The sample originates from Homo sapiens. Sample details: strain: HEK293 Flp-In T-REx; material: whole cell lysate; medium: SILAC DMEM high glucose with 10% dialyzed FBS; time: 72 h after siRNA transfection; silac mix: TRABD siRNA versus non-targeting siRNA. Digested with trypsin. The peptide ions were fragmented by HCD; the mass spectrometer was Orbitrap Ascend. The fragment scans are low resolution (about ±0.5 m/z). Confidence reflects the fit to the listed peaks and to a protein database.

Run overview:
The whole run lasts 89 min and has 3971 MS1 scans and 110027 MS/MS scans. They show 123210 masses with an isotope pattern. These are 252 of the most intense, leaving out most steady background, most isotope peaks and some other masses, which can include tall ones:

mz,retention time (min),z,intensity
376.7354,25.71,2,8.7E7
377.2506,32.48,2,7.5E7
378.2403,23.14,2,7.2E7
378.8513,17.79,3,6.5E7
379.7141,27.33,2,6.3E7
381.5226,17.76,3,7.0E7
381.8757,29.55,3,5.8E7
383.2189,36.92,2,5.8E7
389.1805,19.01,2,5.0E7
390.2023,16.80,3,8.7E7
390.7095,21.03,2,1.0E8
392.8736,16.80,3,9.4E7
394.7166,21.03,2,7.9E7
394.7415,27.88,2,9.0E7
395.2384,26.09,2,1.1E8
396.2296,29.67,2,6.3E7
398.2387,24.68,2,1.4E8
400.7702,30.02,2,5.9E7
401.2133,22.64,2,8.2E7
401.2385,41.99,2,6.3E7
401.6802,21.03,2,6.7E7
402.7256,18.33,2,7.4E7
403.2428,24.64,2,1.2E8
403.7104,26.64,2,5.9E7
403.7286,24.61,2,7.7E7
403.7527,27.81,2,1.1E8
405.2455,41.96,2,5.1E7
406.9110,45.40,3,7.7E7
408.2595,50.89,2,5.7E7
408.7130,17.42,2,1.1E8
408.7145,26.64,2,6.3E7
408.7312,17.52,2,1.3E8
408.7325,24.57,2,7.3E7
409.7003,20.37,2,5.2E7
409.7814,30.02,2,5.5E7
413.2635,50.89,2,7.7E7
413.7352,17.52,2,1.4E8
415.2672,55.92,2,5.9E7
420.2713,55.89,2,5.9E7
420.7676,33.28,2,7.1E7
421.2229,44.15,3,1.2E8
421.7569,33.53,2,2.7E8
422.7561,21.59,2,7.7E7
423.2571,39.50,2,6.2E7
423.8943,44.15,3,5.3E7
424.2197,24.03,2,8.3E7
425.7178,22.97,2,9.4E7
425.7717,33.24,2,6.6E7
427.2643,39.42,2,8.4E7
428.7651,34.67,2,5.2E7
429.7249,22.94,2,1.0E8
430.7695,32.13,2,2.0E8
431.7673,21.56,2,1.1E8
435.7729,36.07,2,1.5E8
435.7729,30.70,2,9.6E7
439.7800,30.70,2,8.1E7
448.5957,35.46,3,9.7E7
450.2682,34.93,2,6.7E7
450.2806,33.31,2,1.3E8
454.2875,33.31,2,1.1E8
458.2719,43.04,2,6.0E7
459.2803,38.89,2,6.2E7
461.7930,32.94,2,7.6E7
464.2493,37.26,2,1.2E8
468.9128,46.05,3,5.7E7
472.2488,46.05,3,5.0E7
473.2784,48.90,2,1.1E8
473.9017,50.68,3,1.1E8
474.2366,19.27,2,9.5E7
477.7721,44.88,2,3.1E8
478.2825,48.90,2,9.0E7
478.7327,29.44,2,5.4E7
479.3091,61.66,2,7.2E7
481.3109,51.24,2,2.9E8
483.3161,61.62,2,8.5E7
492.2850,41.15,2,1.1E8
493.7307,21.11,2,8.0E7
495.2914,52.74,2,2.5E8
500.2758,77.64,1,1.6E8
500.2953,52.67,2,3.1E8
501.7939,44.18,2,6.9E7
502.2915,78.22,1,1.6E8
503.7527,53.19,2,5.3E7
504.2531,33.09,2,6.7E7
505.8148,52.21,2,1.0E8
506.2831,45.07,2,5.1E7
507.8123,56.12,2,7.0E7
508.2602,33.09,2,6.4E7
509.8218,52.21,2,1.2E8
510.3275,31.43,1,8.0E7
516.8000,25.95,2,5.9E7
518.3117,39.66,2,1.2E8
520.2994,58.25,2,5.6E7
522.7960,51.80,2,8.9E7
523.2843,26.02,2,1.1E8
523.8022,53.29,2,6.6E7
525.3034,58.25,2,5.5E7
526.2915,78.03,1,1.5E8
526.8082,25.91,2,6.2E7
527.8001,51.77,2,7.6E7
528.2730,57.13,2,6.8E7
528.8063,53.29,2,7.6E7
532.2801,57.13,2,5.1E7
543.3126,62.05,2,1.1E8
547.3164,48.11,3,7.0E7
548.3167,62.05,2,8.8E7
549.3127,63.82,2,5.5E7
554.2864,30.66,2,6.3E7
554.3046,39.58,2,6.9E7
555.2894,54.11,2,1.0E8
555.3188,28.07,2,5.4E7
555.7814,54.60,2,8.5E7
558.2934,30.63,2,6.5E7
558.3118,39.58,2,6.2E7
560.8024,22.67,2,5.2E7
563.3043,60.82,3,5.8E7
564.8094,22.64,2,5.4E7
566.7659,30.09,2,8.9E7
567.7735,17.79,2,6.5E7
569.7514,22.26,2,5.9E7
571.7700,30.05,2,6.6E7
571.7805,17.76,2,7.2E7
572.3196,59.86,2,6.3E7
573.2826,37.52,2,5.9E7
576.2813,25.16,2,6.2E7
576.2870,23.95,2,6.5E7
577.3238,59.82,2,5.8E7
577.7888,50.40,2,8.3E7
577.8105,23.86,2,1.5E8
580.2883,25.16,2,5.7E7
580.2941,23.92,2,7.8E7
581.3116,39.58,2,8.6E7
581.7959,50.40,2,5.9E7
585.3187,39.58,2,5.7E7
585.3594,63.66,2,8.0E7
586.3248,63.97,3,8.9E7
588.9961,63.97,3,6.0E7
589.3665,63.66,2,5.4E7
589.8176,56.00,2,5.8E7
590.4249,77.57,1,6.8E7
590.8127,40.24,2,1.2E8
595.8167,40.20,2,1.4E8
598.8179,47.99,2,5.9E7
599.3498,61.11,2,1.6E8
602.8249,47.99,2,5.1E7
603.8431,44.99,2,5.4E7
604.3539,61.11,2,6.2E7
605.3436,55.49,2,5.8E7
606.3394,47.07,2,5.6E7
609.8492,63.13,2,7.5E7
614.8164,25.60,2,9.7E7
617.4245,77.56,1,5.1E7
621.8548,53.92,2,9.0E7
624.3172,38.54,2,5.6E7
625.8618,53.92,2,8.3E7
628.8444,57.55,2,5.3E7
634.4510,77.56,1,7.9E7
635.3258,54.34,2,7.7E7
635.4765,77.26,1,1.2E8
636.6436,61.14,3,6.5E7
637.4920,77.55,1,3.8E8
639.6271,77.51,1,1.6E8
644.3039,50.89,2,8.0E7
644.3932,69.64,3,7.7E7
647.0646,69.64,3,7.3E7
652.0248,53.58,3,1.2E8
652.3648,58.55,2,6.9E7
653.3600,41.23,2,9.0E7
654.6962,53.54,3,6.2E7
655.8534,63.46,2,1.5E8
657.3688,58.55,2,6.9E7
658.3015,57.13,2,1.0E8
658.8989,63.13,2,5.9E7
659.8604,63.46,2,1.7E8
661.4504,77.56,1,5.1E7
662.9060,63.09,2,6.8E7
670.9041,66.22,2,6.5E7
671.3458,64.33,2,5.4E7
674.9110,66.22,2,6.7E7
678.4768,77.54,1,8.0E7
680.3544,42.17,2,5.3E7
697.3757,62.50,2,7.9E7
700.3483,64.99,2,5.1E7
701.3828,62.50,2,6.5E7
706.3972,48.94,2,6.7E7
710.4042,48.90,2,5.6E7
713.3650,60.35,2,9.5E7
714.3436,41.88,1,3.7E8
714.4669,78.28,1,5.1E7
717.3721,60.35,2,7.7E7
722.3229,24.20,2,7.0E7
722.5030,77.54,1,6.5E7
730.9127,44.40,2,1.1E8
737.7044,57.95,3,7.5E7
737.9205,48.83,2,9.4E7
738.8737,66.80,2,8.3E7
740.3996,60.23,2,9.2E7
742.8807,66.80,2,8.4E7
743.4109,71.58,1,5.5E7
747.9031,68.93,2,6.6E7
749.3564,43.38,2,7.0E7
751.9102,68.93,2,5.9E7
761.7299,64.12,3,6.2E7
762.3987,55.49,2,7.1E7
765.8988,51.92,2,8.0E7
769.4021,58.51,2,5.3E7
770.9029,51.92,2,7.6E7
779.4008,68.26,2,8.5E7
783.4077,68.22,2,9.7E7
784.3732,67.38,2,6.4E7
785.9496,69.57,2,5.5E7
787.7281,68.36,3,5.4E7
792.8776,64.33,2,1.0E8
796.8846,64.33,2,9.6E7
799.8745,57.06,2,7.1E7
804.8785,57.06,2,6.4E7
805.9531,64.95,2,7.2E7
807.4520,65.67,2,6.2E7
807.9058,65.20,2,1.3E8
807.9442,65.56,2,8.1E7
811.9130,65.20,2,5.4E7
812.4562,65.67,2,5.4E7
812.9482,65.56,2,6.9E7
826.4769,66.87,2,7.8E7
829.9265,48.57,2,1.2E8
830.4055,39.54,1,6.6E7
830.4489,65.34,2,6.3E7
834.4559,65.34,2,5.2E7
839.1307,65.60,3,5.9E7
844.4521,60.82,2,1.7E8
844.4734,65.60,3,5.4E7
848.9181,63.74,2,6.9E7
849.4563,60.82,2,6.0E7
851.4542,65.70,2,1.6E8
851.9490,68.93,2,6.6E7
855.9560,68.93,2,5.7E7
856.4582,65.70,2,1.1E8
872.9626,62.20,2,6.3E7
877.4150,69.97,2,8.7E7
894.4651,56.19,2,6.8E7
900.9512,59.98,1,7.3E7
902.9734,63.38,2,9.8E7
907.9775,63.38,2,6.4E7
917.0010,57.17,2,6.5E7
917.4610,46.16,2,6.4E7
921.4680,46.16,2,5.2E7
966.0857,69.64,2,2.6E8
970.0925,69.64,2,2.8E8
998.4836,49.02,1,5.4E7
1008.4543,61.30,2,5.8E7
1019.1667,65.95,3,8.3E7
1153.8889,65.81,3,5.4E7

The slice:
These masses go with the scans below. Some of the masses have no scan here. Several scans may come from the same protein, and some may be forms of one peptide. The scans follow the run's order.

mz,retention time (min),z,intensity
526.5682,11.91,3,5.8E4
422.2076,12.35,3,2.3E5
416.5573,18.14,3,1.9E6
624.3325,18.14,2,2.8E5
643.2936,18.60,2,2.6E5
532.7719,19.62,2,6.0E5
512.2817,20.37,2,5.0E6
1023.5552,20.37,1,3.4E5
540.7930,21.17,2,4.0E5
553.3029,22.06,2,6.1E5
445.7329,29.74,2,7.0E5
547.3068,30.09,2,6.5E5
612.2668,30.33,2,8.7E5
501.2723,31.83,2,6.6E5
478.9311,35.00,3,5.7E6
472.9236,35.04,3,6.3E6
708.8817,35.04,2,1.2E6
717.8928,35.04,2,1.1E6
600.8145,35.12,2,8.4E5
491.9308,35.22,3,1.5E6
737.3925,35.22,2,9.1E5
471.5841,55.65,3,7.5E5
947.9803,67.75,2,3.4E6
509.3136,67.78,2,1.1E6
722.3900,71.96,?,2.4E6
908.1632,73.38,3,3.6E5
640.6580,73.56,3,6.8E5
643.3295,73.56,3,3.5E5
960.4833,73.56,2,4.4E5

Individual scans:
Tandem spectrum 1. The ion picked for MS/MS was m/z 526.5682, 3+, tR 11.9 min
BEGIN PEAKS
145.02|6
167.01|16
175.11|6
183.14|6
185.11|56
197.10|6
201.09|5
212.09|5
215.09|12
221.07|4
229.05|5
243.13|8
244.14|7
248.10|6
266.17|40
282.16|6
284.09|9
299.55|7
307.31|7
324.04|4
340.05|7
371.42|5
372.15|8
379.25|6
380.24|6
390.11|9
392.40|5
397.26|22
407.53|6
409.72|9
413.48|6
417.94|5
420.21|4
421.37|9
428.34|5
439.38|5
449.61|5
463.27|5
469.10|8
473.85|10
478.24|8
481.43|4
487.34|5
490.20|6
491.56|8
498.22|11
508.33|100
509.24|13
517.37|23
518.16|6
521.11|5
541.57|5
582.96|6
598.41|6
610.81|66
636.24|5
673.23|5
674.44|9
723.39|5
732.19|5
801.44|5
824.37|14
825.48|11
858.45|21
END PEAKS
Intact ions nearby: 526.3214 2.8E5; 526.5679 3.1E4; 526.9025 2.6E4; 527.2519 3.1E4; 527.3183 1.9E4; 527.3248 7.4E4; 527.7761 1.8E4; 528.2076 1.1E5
Fragment matches: 610.81: y14²⁺, 185.11: y1, 858.45: y10, 167.01: y1-H2O, 498.22: y11²⁺, 801.44: y9, 229.05: b4, 673.23: y7
Peptide call: GGGGEPGAHGGAESGASGR(+10)
Chance of being right: 0.99
From: Zinc finger protein 703 (ZNF703, Q9H7S9)

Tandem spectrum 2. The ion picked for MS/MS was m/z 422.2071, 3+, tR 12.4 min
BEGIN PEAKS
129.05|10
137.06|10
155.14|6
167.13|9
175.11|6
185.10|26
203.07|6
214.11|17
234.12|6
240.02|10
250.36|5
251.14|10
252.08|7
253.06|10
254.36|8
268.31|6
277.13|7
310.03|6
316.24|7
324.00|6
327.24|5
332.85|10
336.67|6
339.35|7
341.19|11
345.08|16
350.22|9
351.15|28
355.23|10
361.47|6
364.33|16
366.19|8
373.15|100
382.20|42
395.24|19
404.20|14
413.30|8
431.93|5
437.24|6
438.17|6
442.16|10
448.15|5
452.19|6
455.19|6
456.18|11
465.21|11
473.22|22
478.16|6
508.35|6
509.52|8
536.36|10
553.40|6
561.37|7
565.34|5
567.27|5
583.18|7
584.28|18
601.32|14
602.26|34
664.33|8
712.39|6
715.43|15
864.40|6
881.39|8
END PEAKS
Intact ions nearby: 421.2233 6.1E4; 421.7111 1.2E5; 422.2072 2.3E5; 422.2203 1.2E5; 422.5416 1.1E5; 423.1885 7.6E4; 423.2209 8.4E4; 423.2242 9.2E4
Fragment matches: 185.10: y1, 473.22: y3, 584.28: y4-NH3, 345.08: y2, 601.32: y4, 465.21: b4, 456.18: y3-NH3, 536.36: b5, 332.85: b6²⁺, 167.13: y1-H2O, 350.22: b3, 664.33: b6, 455.19: y3-H2O, 437.24: a4
Peptide call: VLHDAQQQC(cam)R(+10)
Chance of being right: 0.99
From: 2-hydroxyacyl-CoA lyase 2 (ILVBL, A1L0T0)

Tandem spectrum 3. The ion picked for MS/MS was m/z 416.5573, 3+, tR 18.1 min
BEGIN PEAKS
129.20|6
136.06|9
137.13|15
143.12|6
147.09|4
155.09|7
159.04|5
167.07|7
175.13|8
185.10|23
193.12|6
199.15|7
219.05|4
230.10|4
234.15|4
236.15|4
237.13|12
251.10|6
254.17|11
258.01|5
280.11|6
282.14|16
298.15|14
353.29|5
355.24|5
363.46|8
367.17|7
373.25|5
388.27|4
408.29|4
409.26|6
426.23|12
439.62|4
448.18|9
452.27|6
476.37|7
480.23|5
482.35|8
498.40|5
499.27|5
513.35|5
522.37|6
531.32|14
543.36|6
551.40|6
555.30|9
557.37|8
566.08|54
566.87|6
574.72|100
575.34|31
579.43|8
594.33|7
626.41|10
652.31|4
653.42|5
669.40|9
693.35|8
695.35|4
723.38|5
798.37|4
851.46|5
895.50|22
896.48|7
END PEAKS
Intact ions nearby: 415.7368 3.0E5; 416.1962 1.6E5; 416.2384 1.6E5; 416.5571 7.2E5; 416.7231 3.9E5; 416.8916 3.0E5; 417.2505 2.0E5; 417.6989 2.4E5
Fragment matches: 574.72: y9²⁺, 566.08: y9-H2O²⁺, 185.10: y1, 895.50: y7, 531.32: y8²⁺, 298.15: y2, 426.23: y3, 555.30: y4, 669.40: y5, 448.18: y7²⁺, 693.35: b6, 579.43: b5, 167.07: y1-H2O, 896.48: y7+i, 409.26: y3-NH3, 353.29: b3, 798.37: y6, 408.29: y3-H2O
Peptide call: VSR(+10)PENEQLR(+10)
Chance of being right: 0.99
From: Protein LSM14 homolog A (LSM14A, Q8ND56)

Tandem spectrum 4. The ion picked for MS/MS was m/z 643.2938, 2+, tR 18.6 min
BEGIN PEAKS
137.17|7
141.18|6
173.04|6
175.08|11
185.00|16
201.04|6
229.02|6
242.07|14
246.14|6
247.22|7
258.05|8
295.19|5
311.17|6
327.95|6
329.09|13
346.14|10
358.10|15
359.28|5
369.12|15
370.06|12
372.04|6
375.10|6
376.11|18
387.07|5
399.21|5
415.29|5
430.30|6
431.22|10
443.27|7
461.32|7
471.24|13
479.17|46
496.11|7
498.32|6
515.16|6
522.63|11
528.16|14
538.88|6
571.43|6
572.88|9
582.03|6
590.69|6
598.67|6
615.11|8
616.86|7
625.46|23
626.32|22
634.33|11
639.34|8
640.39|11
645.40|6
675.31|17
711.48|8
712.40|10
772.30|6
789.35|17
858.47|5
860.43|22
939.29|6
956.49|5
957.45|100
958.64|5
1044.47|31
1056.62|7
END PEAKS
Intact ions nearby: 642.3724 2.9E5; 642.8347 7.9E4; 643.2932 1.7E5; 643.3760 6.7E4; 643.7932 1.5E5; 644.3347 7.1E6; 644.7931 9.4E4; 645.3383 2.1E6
Fragment matches: 957.45: y8, 479.17: y8²⁺, 1044.47: y9, 860.43: y7, 789.35: y6, 675.31: y5, 369.12: y3-H2O, 242.07: b3, 329.09: b4, 634.33: precursor-H2O²⁺, 772.30: y6-NH3, 498.32: y4-NH3, 311.17: b4-H2O, 515.16: y4, 387.07: y3, 958.64: y8+i
Peptide call: AGLSPANC(cam)QSDR(+10)
Chance of being right: 0.99
From: Ribosome biogenesis protein BMS1 homolog (BMS1, Q14692)

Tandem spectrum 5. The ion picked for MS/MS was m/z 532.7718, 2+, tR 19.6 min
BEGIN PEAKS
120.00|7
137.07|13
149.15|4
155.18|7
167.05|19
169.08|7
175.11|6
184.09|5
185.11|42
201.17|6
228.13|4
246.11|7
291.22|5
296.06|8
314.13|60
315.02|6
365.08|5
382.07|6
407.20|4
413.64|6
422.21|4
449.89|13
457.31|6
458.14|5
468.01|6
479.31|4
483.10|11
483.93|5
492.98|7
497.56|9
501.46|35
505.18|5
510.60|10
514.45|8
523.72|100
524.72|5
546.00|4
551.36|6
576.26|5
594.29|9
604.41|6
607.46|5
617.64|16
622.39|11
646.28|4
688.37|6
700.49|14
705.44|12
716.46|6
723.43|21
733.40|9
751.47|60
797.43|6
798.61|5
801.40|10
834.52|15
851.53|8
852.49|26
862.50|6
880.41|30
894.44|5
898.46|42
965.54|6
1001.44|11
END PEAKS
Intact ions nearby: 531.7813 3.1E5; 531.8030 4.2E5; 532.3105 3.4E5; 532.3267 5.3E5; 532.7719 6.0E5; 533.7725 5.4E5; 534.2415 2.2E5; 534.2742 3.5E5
Fragment matches: 523.72: precursor-H2O²⁺, 751.47: b6, 314.13: y2, 898.46: y7, 185.11: y1, 880.41: b7, 852.49: a7, 723.43: a6, 167.05: y1-H2O, 700.49: y5, 449.89: y7²⁺, 622.39: b5, 801.40: y6, 733.40: b6-H2O, 514.45: y4, 246.11: b2-H2O, 551.36: b4, 604.41: b5-H2O, 862.50: b7-H2O
Peptide call: R(+10)PTWAEER(+10)
Chance of being right: 0.99
From: Protein LSM14 homolog A (LSM14A, Q8ND56)

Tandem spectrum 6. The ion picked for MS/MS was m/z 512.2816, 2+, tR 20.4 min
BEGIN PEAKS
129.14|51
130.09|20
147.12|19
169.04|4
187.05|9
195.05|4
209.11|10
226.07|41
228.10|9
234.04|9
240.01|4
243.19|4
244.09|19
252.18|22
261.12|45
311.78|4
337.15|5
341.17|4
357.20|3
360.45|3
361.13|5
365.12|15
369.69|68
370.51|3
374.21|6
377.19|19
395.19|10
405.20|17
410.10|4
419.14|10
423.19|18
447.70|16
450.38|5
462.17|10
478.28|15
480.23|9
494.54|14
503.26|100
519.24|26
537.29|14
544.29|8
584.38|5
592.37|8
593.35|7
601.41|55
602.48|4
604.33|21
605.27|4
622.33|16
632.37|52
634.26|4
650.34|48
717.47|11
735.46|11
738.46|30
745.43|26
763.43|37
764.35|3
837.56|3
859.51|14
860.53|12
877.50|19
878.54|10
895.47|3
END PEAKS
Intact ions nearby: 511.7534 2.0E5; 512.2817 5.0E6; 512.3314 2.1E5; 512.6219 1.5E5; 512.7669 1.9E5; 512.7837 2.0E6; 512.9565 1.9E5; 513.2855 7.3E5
Fragment matches: 503.26: precursor-H2O²⁺, 369.69: y7²⁺, 601.41: y6, 632.37: b7-H2O, 129.14: y1-H2O, 650.34: b7, 261.12: y2, 763.43: b8, 738.46: y7, 519.24: b6-H2O, 745.43: b8-H2O, 147.12: y1, 877.50: b9, 423.19: b4, 405.20: b4-H2O, 447.70: y9²⁺, 622.33: a7, 859.51: b9-H2O, 537.29: b6, 735.46: a8, 878.54: b9+i, 395.19: a4, 462.17: b5-H2O, 187.05: b2, 480.23: b5, 544.29: y5, 374.21: y3, 584.38: y6-NH3, 169.04: b2-H2O, 243.19: y2-H2O, 602.48: y6+i, 837.56: y8, 764.35: b8+i, 357.20: y3-NH3
Peptide call: EGVHGGLINK
Chance of being right: 0.99
From: Profilin-1 (PFN1, P07737)

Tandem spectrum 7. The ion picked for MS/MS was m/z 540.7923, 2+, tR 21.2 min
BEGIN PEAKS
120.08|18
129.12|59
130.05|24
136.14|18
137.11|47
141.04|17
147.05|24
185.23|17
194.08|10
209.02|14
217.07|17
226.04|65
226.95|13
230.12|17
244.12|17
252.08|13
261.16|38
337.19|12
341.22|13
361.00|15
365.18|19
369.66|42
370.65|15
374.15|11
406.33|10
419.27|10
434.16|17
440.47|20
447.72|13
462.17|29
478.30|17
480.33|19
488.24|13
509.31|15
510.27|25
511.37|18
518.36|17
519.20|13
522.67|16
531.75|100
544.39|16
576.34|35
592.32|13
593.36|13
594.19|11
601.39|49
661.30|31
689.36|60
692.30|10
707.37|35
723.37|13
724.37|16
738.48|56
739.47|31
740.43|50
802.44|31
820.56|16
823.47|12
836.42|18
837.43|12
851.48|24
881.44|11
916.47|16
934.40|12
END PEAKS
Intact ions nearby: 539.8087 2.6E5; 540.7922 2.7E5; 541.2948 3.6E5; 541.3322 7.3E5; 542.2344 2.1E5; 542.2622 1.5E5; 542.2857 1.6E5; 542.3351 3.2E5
Against scan 6, this peptide measures about 57.02 Da heavier. Shared peaks include scan 6's y1, y2, y3, y5, y6, y7 and y7²⁺. Shifted by that mass: scan 6's b2 to 244.12, b4 to 480.33, b7 to 707.37, b9 to 934.40.
Fragment matches: 531.75: precursor-H2O²⁺, 226.04: b2-H2O, 689.36: b7-H2O, 129.12: y1-H2O, 738.48: y7, 601.39: y6, 369.66: y7²⁺, 261.16: y2, 707.37: b7, 739.47: y7+i, 802.44: b8-H2O, 462.17: b4-H2O, 147.05: y1, 480.33: b4, 244.12: b2, 544.39: y5, 916.47: b9-H2O, 820.56: b8 or y8-NH3, 509.31: a5, 934.40: b9, 374.15: y3, 419.27: y8²⁺
Peptide call: (cam)-EGVHGGLINK
Chance of being right: 0.60
Competing matches: E(cam)GVHGGLINK, 0.25
From: Profilin-1 (PFN1, P07737)

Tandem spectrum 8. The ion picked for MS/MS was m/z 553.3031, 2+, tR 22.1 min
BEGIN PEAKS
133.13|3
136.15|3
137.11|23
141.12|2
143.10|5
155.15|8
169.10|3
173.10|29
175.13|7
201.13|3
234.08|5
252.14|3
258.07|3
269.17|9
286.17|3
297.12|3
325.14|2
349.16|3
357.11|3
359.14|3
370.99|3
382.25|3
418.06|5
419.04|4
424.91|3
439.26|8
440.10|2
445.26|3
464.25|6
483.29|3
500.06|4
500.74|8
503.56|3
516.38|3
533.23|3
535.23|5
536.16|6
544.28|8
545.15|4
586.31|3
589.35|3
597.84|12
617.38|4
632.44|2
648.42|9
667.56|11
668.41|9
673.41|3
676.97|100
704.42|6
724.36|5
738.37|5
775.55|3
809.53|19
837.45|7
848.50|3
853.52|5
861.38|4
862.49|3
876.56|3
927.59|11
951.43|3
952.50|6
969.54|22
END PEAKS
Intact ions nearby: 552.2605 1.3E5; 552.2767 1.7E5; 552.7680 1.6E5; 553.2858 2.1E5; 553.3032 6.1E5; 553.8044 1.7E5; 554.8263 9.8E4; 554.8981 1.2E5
Fragment matches: 137.11: y1-H2O, 969.54: y9, 809.53: y8, 667.56: y6, 269.17: y2 or a2, 155.15: y1, 837.45: b8, 952.50: y9-NH3, 738.37: y7, 724.36: b7, 382.25: y3, 252.14: y2-NH3, 297.12: b2
Peptide call: K(+8)C(cam)AADLGLNK(+8)
Chance of being right: 0.99
From: Adenosine 5'-monophosphoramidase HINT1 (HINT1, P49773)

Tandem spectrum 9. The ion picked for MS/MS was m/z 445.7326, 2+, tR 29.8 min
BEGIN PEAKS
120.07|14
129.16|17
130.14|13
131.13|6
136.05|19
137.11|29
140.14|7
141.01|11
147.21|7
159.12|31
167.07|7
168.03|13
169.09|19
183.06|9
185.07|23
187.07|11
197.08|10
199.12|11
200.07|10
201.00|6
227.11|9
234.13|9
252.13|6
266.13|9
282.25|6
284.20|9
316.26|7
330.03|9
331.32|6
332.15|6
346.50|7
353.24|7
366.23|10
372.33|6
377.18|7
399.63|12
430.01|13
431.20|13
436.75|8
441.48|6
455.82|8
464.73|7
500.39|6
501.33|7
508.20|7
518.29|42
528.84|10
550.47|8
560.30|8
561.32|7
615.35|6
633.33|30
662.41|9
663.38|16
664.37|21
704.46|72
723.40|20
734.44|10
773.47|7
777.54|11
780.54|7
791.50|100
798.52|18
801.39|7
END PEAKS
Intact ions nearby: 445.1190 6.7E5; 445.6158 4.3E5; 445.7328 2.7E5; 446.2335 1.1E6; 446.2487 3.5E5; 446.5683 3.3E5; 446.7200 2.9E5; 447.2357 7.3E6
Fragment matches: 791.50: y7, 704.46: y6, 518.29: y4, 159.12: a2, 633.33: y5, 185.07: y1, 169.09: b2-H2O, 120.07: imm. F, 431.20: y3, 187.07: b2, 284.20: y2, 266.13: y2-H2O, 436.75: precursor-H2O²⁺, 167.07: y1-H2O, 501.33: y4-NH3, 773.47: y7-H2O, 615.35: y5-H2O, 500.39: y4-H2O
Peptide call: VSADSFVR(+10)
Chance of being right: 0.99
From: DNA replication complex GINS protein PSF2 (GINS2, Q9Y248)

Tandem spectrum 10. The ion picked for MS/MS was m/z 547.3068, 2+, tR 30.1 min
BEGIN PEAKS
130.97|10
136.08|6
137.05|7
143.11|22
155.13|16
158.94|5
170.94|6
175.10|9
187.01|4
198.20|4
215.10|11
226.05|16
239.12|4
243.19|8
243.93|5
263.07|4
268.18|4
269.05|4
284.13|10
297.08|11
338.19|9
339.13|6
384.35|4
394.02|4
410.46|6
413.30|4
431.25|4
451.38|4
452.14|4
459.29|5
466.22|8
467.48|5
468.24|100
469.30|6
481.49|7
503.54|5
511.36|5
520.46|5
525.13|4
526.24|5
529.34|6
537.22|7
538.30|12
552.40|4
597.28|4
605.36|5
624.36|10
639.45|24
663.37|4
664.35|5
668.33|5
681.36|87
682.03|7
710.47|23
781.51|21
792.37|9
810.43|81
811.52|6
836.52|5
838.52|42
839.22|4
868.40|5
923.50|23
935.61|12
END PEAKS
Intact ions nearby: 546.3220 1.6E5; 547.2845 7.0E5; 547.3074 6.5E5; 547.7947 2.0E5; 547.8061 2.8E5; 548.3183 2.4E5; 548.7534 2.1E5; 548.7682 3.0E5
Fragment matches: 468.24: y11²⁺, 838.52: y10, 639.45: y7, 710.47: y8, 781.51: y9, 155.13: y1, 538.30: precursor-H2O²⁺, 935.61: y11, 130.97: a2, 481.49: y5, 410.46: y4, 268.18: y2, 552.40: y6, 384.35: b5
Peptide call: SAPGAASAAAALK(+8)
Chance of being right: 0.99
From: Zinc finger protein 703 (ZNF703, Q9H7S9)

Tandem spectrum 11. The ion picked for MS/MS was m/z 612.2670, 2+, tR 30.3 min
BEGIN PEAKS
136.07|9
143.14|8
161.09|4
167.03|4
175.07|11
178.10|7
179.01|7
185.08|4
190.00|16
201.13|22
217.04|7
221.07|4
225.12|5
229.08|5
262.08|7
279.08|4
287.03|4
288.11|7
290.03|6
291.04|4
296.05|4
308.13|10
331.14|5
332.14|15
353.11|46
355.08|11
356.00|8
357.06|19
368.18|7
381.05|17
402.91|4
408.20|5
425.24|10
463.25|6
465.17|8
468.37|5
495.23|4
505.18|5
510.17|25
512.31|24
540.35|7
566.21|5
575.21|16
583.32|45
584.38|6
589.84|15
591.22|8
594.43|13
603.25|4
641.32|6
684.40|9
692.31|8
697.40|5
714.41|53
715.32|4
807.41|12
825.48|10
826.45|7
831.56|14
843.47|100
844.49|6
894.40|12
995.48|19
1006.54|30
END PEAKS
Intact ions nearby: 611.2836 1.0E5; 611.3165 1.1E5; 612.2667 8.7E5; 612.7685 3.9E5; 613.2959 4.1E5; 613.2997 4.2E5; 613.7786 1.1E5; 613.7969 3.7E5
Fragment matches: 843.47: y7, 714.41: y6, 353.11: a2, 583.32: y5, 1006.54: y8, 510.17: b3, 512.31: y4, 381.05: b2, 190.00: a1, 175.07: y1, 825.48: y7-H2O, 425.24: y3, 136.07: imm. Y, 288.11: y2, 584.38: y5+i, 641.32: b4, 844.49: y7+i, 697.40: y6-NH3, 408.20: y3-NH3, 603.25: precursor-H2O²⁺, 715.32: y6+i
Peptide call: (cam)-C(cam)YEMASHLR
Chance of being right: 0.75
From: Profilin-1 (PFN1, P07737), if the peptide is right

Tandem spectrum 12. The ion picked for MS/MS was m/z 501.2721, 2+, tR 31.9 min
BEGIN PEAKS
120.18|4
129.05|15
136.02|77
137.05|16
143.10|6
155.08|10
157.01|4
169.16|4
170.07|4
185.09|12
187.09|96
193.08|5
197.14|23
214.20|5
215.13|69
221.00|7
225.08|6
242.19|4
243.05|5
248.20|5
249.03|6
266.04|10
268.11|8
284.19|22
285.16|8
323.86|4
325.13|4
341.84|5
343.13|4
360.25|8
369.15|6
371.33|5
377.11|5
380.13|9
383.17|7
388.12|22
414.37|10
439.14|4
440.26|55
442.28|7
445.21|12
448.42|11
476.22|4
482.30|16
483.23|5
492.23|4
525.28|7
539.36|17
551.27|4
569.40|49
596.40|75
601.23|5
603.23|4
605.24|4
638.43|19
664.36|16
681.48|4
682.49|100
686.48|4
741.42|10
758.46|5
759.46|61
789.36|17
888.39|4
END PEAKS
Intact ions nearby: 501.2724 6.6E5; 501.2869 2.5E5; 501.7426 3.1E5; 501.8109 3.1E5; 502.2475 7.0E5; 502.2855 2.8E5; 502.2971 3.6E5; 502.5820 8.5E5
Fragment matches: 136.02: imm. Y, 596.40: y6, 215.13: a2, 759.46: y7, 440.26: y4, 284.19: y2, 388.12: b3-H2O, 539.36: y5, 445.21: b4-H2O, 741.42: y7-H2O, 155.08: y1, 380.13: y7²⁺, 383.17: y3, 225.08: b2-H2O, 601.23: b6-H2O
Peptide call: ELYGVGVEK(+8)
Chance of being right: 0.99
From: Replication factor C subunit 3 (RFC3, P40938)

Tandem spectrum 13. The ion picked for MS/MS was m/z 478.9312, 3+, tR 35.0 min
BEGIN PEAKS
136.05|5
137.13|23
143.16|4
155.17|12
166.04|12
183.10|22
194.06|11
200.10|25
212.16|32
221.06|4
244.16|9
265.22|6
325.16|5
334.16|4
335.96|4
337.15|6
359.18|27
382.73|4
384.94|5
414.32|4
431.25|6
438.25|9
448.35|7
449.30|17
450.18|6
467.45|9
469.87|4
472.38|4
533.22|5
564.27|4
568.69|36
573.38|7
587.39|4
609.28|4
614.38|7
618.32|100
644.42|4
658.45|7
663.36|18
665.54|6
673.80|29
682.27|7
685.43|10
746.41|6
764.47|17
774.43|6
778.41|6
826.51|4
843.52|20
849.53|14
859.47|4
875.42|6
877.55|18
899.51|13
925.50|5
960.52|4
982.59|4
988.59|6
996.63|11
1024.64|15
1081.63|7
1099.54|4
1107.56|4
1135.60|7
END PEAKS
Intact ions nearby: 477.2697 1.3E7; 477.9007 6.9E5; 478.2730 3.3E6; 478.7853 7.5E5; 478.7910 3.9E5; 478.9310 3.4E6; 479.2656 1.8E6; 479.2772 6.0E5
Fragment matches: 618.32: y12²⁺, 568.69: y11²⁺, 212.16: y2, 359.18: y3, 200.10: b2, 137.13: y1-H2O, 183.10: b2-NH3, 899.51: y9, 155.17: y1, 194.06: y2-H2O, 573.38: y5, 533.22: y10²⁺, 472.38: y4
Peptide call: AQVAR(+10)PGGDTIFGK(+8)
Chance of being right: 0.99
From: Adenosine 5'-monophosphoramidase HINT1 (HINT1, P49773)

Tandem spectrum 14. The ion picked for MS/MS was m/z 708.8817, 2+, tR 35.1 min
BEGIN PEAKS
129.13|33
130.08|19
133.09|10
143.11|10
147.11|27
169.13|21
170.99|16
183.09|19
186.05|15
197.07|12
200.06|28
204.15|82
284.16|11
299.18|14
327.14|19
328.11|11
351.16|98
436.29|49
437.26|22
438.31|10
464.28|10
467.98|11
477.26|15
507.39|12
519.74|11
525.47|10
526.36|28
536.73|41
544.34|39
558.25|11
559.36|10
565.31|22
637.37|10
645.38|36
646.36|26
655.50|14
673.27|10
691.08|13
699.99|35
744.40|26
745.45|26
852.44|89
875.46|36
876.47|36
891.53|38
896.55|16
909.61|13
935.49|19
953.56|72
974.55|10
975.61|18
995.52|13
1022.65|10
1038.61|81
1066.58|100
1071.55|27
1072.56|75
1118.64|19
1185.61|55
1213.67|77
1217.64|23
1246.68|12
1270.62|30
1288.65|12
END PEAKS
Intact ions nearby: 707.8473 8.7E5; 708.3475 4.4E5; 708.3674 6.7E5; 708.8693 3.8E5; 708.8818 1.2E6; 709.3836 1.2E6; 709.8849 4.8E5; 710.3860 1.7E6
Fragment matches: 1066.58: b11, 351.16: y3, 852.44: b9, 204.15: y2, 1213.67: b12, 953.56: b10, 891.53: y9, 699.99: precursor-H2O²⁺, 129.13: y1-H2O, 1270.62: b13, 200.06: b2, 526.36: b5, 147.11: y1, 1217.64: y12, 565.31: y5, 183.09: b2-NH3, 1118.64: y11, 935.49: b10-H2O, 186.05: y2-H2O, 477.26: b10²⁺, 299.18: b3, 464.28: y4
Peptide call: AQVARPGGDTIFGK
Chance of being right: 0.99
From: Adenosine 5'-monophosphoramidase HINT1 (HINT1, P49773)

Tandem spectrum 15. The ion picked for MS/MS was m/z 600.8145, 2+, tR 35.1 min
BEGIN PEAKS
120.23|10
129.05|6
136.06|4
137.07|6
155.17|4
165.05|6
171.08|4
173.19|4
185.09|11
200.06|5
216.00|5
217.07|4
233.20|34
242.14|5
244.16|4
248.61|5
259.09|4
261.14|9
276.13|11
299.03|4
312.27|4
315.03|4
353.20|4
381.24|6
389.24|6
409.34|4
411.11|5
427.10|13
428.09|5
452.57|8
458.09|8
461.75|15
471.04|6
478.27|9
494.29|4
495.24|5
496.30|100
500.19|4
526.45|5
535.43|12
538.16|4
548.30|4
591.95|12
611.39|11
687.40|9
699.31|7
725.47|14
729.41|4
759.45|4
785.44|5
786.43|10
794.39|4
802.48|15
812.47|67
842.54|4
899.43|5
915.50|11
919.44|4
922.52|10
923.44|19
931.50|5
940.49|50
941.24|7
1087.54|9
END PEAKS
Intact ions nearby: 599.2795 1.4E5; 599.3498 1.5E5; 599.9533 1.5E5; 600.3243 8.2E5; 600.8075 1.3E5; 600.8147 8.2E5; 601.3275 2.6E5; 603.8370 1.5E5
Fragment matches: 496.30: y4, 812.47: y7, 940.49: y8, 233.20: a2, 923.44: y8-NH3, 802.48: b7, 461.75: y8-H2O²⁺, 725.47: y6, 591.95: precursor-H2O²⁺, 535.43: y9-H2O²⁺, 611.39: y5, 185.09: y1, 922.52: y8-H2O, 120.23: imm. F, 478.27: y4-H2O, 687.40: b6-H2O, 261.14: b2, 1087.54: y9, 381.24: y3-H2O, 389.24: b3, 785.44: b7-NH3, 794.39: y7-H2O
Peptide call: LFQSNDPTLR(+10)
Chance of being right: 0.99
From: Coatomer subunit gamma-1 (COPG1, Q9Y678)

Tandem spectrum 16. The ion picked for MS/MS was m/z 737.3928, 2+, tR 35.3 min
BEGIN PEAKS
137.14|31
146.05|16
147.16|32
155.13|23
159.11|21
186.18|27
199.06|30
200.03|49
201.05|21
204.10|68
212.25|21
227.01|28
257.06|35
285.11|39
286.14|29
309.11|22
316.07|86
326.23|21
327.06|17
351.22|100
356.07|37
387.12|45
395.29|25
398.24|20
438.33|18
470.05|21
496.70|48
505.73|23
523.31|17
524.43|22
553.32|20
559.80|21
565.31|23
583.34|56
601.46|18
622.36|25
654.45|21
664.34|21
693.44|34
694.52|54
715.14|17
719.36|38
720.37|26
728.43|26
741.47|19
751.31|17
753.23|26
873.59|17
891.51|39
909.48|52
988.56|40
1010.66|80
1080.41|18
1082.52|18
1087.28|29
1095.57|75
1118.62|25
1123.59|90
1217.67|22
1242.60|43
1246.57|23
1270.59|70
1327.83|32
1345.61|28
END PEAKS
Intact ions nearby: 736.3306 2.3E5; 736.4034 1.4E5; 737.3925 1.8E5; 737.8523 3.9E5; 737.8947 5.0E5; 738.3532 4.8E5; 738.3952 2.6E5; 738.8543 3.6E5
Against scan 14, the neutral mass is about 57.02 Da heavier. The peaks in common include that scan's y1, y2, y3, y9, y11 and y12. Shifted by that mass: that scan's b2 to 257.06, b3 to 356.07, b5 to 583.34, b9 to 909.48, b10 to 1010.66.
Fragment matches: 351.22: y3, 1123.59: b11, 1010.66: b10, 1270.59: b12, 204.10: y2, 583.34: b5, 909.48: b9, 891.51: y9, 719.36: b7-H2O, 356.07: b3, 257.06: b2, 1327.83: b13, 147.16: y1, 1345.61: y13, 186.18: y2-H2O, 728.43: precursor-H2O²⁺, 1118.62: y11, 565.31: y5 or b5-H2O, 505.73: b10²⁺, 524.43: y10²⁺, 1217.67: y12, 559.80: y11²⁺, 664.34: b13²⁺ or y13-H2O²⁺
Peptide call: (cam)-AQVARPGGDTIFGK
Chance of being right: 0.90
From: Adenosine 5'-monophosphoramidase HINT1 (HINT1, P49773)

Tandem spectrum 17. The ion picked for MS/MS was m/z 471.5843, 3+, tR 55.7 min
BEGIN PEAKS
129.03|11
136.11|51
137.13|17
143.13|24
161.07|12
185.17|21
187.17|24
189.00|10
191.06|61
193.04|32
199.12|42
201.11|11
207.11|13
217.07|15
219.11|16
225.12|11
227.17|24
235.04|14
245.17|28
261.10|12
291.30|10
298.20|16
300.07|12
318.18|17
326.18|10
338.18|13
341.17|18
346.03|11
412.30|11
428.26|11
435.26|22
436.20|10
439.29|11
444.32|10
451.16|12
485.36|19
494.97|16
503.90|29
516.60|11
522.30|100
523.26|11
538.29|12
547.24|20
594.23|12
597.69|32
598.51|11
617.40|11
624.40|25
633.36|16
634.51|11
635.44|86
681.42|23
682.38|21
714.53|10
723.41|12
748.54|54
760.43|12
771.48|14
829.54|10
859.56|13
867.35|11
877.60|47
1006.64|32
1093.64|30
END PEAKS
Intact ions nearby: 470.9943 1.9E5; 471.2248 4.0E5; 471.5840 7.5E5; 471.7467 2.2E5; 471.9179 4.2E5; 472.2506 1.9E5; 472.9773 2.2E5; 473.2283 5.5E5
Fragment matches: 522.30: y4, 635.44: y5, 191.06: a2, 748.54: y6, 877.60: y7, 1006.64: y8, 597.69: y10²⁺, 1093.64: y9, 503.90: y8²⁺, 435.26: y3, 185.17: y1, 547.24: y9²⁺, 219.11: b2, 298.20: y2, 633.36: y11²⁺, 859.56: y7-H2O, 760.43: b7-H2O, 617.40: y5-H2O, 439.29: y7²⁺, 523.26: y4+i, 201.11: b2-H2O
Peptide call: FATSEELLSHLR(+10)
Chance of being right: 0.99
From: Zinc finger protein 703 (ZNF703, Q9H7S9) (or a close relative)

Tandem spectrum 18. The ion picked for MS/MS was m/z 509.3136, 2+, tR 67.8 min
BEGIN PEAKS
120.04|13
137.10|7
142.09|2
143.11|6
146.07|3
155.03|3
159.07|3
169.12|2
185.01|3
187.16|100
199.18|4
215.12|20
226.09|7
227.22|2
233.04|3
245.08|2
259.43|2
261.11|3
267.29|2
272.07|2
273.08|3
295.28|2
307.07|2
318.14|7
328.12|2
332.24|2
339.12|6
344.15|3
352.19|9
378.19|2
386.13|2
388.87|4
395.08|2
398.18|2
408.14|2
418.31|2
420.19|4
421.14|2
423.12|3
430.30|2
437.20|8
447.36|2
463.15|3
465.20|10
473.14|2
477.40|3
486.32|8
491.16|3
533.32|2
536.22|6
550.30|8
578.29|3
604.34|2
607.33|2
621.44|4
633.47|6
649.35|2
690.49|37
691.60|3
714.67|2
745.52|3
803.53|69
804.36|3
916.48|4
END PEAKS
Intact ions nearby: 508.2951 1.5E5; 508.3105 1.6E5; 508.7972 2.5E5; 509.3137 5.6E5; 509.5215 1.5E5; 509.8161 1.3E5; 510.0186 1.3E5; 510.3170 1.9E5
Fragment matches: 187.16: a2, 803.53: y7, 690.49: y6, 215.12: b2, 120.04: imm. F, 486.32: y4, 137.10: y1-H2O, 226.09: y2, 339.12: y3, 633.47: y5, 916.48: y8, 804.36: y7+i, 691.60: y6+i, 155.03: y1
Peptide call: TLLGFFLAK(+8)
Chance of being right: 0.99
From: DNA polymerase alpha catalytic subunit (POLA1, P09884)

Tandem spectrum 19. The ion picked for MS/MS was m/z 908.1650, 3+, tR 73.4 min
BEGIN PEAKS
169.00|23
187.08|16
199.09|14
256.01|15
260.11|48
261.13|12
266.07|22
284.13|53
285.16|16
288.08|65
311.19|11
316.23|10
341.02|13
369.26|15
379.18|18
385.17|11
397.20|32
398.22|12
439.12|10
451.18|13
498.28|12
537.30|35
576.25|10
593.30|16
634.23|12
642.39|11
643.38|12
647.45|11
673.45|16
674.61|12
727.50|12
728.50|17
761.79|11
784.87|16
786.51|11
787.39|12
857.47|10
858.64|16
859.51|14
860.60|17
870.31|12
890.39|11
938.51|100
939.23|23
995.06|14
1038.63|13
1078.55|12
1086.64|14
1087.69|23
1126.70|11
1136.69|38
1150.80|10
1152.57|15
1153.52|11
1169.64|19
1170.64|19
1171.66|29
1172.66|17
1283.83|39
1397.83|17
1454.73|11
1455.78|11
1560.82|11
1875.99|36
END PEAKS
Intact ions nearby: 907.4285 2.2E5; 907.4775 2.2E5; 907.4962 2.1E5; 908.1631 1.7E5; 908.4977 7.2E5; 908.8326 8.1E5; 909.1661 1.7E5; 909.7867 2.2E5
Fragment matches: 938.51: y17²⁺, 288.08: b2, 284.13: y2, 260.11: a2, 1283.83: y12, 1136.69: y21²⁺, 1875.99: y17, 537.30: y5, 1087.69: y10, 1169.64: y11-NH3, 1397.83: y13, 673.45: y6, 995.06: y18²⁺, 1038.63: y19²⁺, 451.18: b3, 1560.82: y14, 642.39: y12²⁺, 890.39: y16²⁺, 786.51: y7, 647.45: b5
Peptide call: TWYPVSIPAFYNPVTSLLK(+8)PVGEK(+8)
Chance of being right: 0.99
From: Ribosome biogenesis protein BMS1 homolog (BMS1, Q14692)

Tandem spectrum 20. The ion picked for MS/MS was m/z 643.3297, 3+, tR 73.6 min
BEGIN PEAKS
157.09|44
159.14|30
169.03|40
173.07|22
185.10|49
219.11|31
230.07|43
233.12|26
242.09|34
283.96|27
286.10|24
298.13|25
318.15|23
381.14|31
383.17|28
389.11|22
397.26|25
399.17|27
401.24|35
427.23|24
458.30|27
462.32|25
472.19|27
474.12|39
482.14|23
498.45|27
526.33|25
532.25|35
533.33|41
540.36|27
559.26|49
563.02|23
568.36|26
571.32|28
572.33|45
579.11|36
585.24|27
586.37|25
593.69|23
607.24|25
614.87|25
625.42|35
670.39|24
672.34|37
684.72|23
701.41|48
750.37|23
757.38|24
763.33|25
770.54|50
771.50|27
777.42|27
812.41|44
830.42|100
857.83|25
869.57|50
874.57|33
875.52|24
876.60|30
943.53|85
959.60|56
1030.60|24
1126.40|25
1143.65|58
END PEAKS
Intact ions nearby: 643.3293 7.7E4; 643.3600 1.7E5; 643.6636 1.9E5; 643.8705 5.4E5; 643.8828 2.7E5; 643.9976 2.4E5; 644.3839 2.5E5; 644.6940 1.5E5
Fragment matches: 830.42: y7, 943.53: y8, 1143.65: y10, 770.54: b14-H2O²⁺, 559.26: b5, 185.10: b2, 701.41: y6, 572.33: y5, 157.09: a2, 672.34: b6, 242.09: y2, 472.19: y8²⁺, 399.17: b4, 458.30: y4
Peptide call: AIVDC(cam)IISIIEENSESK(+8)
Chance of being right: 0.99
From: Coatomer subunit gamma-1 (COPG1, Q9Y678)

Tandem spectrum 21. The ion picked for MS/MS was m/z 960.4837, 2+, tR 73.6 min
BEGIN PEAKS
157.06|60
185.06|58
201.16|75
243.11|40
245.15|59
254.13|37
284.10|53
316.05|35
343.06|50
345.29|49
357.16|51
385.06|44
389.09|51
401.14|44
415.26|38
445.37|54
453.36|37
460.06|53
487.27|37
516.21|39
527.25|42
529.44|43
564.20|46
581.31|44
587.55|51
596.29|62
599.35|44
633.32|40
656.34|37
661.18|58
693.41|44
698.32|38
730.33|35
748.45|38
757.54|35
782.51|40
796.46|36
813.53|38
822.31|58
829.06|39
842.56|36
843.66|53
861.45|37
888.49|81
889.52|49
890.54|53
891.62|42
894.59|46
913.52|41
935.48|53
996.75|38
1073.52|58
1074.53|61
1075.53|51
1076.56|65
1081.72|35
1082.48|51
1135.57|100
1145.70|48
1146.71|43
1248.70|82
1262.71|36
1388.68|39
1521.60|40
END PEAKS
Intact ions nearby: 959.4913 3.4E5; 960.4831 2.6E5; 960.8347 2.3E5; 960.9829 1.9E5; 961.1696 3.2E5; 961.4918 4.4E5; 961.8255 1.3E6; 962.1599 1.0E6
Compared with scan 20, this peptide measures about 8.01 Da lighter. The peaks in common include that scan's b2. Moved by the same mass: that scan's y5 to 564.20, y6 to 693.41, y7 to 822.31, y8 to 935.48, y10 to 1135.57.
Fragment matches: 1135.57: y10, 1248.70: y11, 157.06: a2, 185.06: b2, 822.31: y7, 284.10: b3, 935.48: y8, 564.20: y5, 693.41: y6, 1521.60: y13
Peptide call: AIVDC(cam)IISIIEENSESK
Chance of being right: 0.99
From: Coatomer subunit gamma-1 (COPG1, Q9Y678)

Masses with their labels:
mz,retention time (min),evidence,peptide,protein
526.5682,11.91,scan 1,GGGGEPGAHGGAESGASGR(+10),ZNF703
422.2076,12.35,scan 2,VLHDAQQQC(cam)R(+10),ILVBL
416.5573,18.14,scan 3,VSR(+10)PENEQLR(+10),LSM14A
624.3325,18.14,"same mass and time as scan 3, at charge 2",VSR(+10)PENEQLR(+10),LSM14A
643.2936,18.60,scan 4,AGLSPANC(cam)QSDR(+10),BMS1
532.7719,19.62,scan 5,R(+10)PTWAEER(+10),LSM14A
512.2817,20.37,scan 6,EGVHGGLINK,PFN1
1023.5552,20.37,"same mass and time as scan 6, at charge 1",EGVHGGLINK,PFN1
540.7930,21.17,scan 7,(cam)-EGVHGGLINK (site uncertain),PFN1
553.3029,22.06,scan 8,K(+8)C(cam)AADLGLNK(+8),HINT1
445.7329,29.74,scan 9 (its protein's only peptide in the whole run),VSADSFVR(+10),GINS2 (rests on one peptide)
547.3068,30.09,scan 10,SAPGAASAAAALK(+8),ZNF703
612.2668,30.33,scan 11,(cam)-C(cam)YEMASHLR (uncertain),"PFN1, if the peptide is right"
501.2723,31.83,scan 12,ELYGVGVEK(+8),RFC3
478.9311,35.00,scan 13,AQVAR(+10)PGGDTIFGK(+8),HINT1
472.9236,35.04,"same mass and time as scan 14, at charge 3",AQVARPGGDTIFGK,HINT1
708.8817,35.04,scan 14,AQVARPGGDTIFGK,HINT1
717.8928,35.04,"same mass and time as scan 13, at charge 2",AQVAR(+10)PGGDTIFGK(+8),HINT1
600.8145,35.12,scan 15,LFQSNDPTLR(+10),COPG1
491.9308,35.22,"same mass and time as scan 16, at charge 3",(cam)-AQVARPGGDTIFGK,HINT1
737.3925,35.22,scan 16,(cam)-AQVARPGGDTIFGK,HINT1
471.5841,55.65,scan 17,FATSEELLSHLR(+10),ZNF703 (or a close relative)
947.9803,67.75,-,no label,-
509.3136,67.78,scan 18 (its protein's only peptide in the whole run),TLLGFFLAK(+8),POLA1 (rests on one peptide)
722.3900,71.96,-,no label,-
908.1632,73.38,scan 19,TWYPVSIPAFYNPVTSLLK(+8)PVGEK(+8),BMS1
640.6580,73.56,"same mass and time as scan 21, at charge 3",AIVDC(cam)IISIIEENSESK,COPG1
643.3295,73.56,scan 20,AIVDC(cam)IISIIEENSESK(+8),COPG1
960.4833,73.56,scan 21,AIVDC(cam)IISIIEENSESK,COPG1

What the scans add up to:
- Scans 1, 10 and 17: 3 peptides of Zinc finger protein 703 (ZNF703, Q9H7S9). These scans cover residues 129-141, 261-279 and 471-482 of its 590 residues. 1 of the peptides could also come from a close relative.
- Scans 3 and 5: 2 peptides of Protein LSM14 homolog A (LSM14A, Q8ND56). These scans cover residues 244-253 and 382-389 of its 463 residues.
- Scans 4 and 19: 2 peptides of Ribosome biogenesis protein BMS1 homolog (BMS1, Q14692). These scans cover residues 549-560 and 1100-1123 of its 1282 residues.
- Scans 8, 13, 14 and 16: 2 peptides of Adenosine 5'-monophosphoramidase HINT1 (HINT1, P49773). These scans cover residues 8-21 and 83-92 of its 126 residues.
- Scans 15, 20 and 21: 2 peptides of Coatomer subunit gamma-1 (COPG1, Q9Y678). These scans cover residues 76-85 and 416-432 of its 874 residues.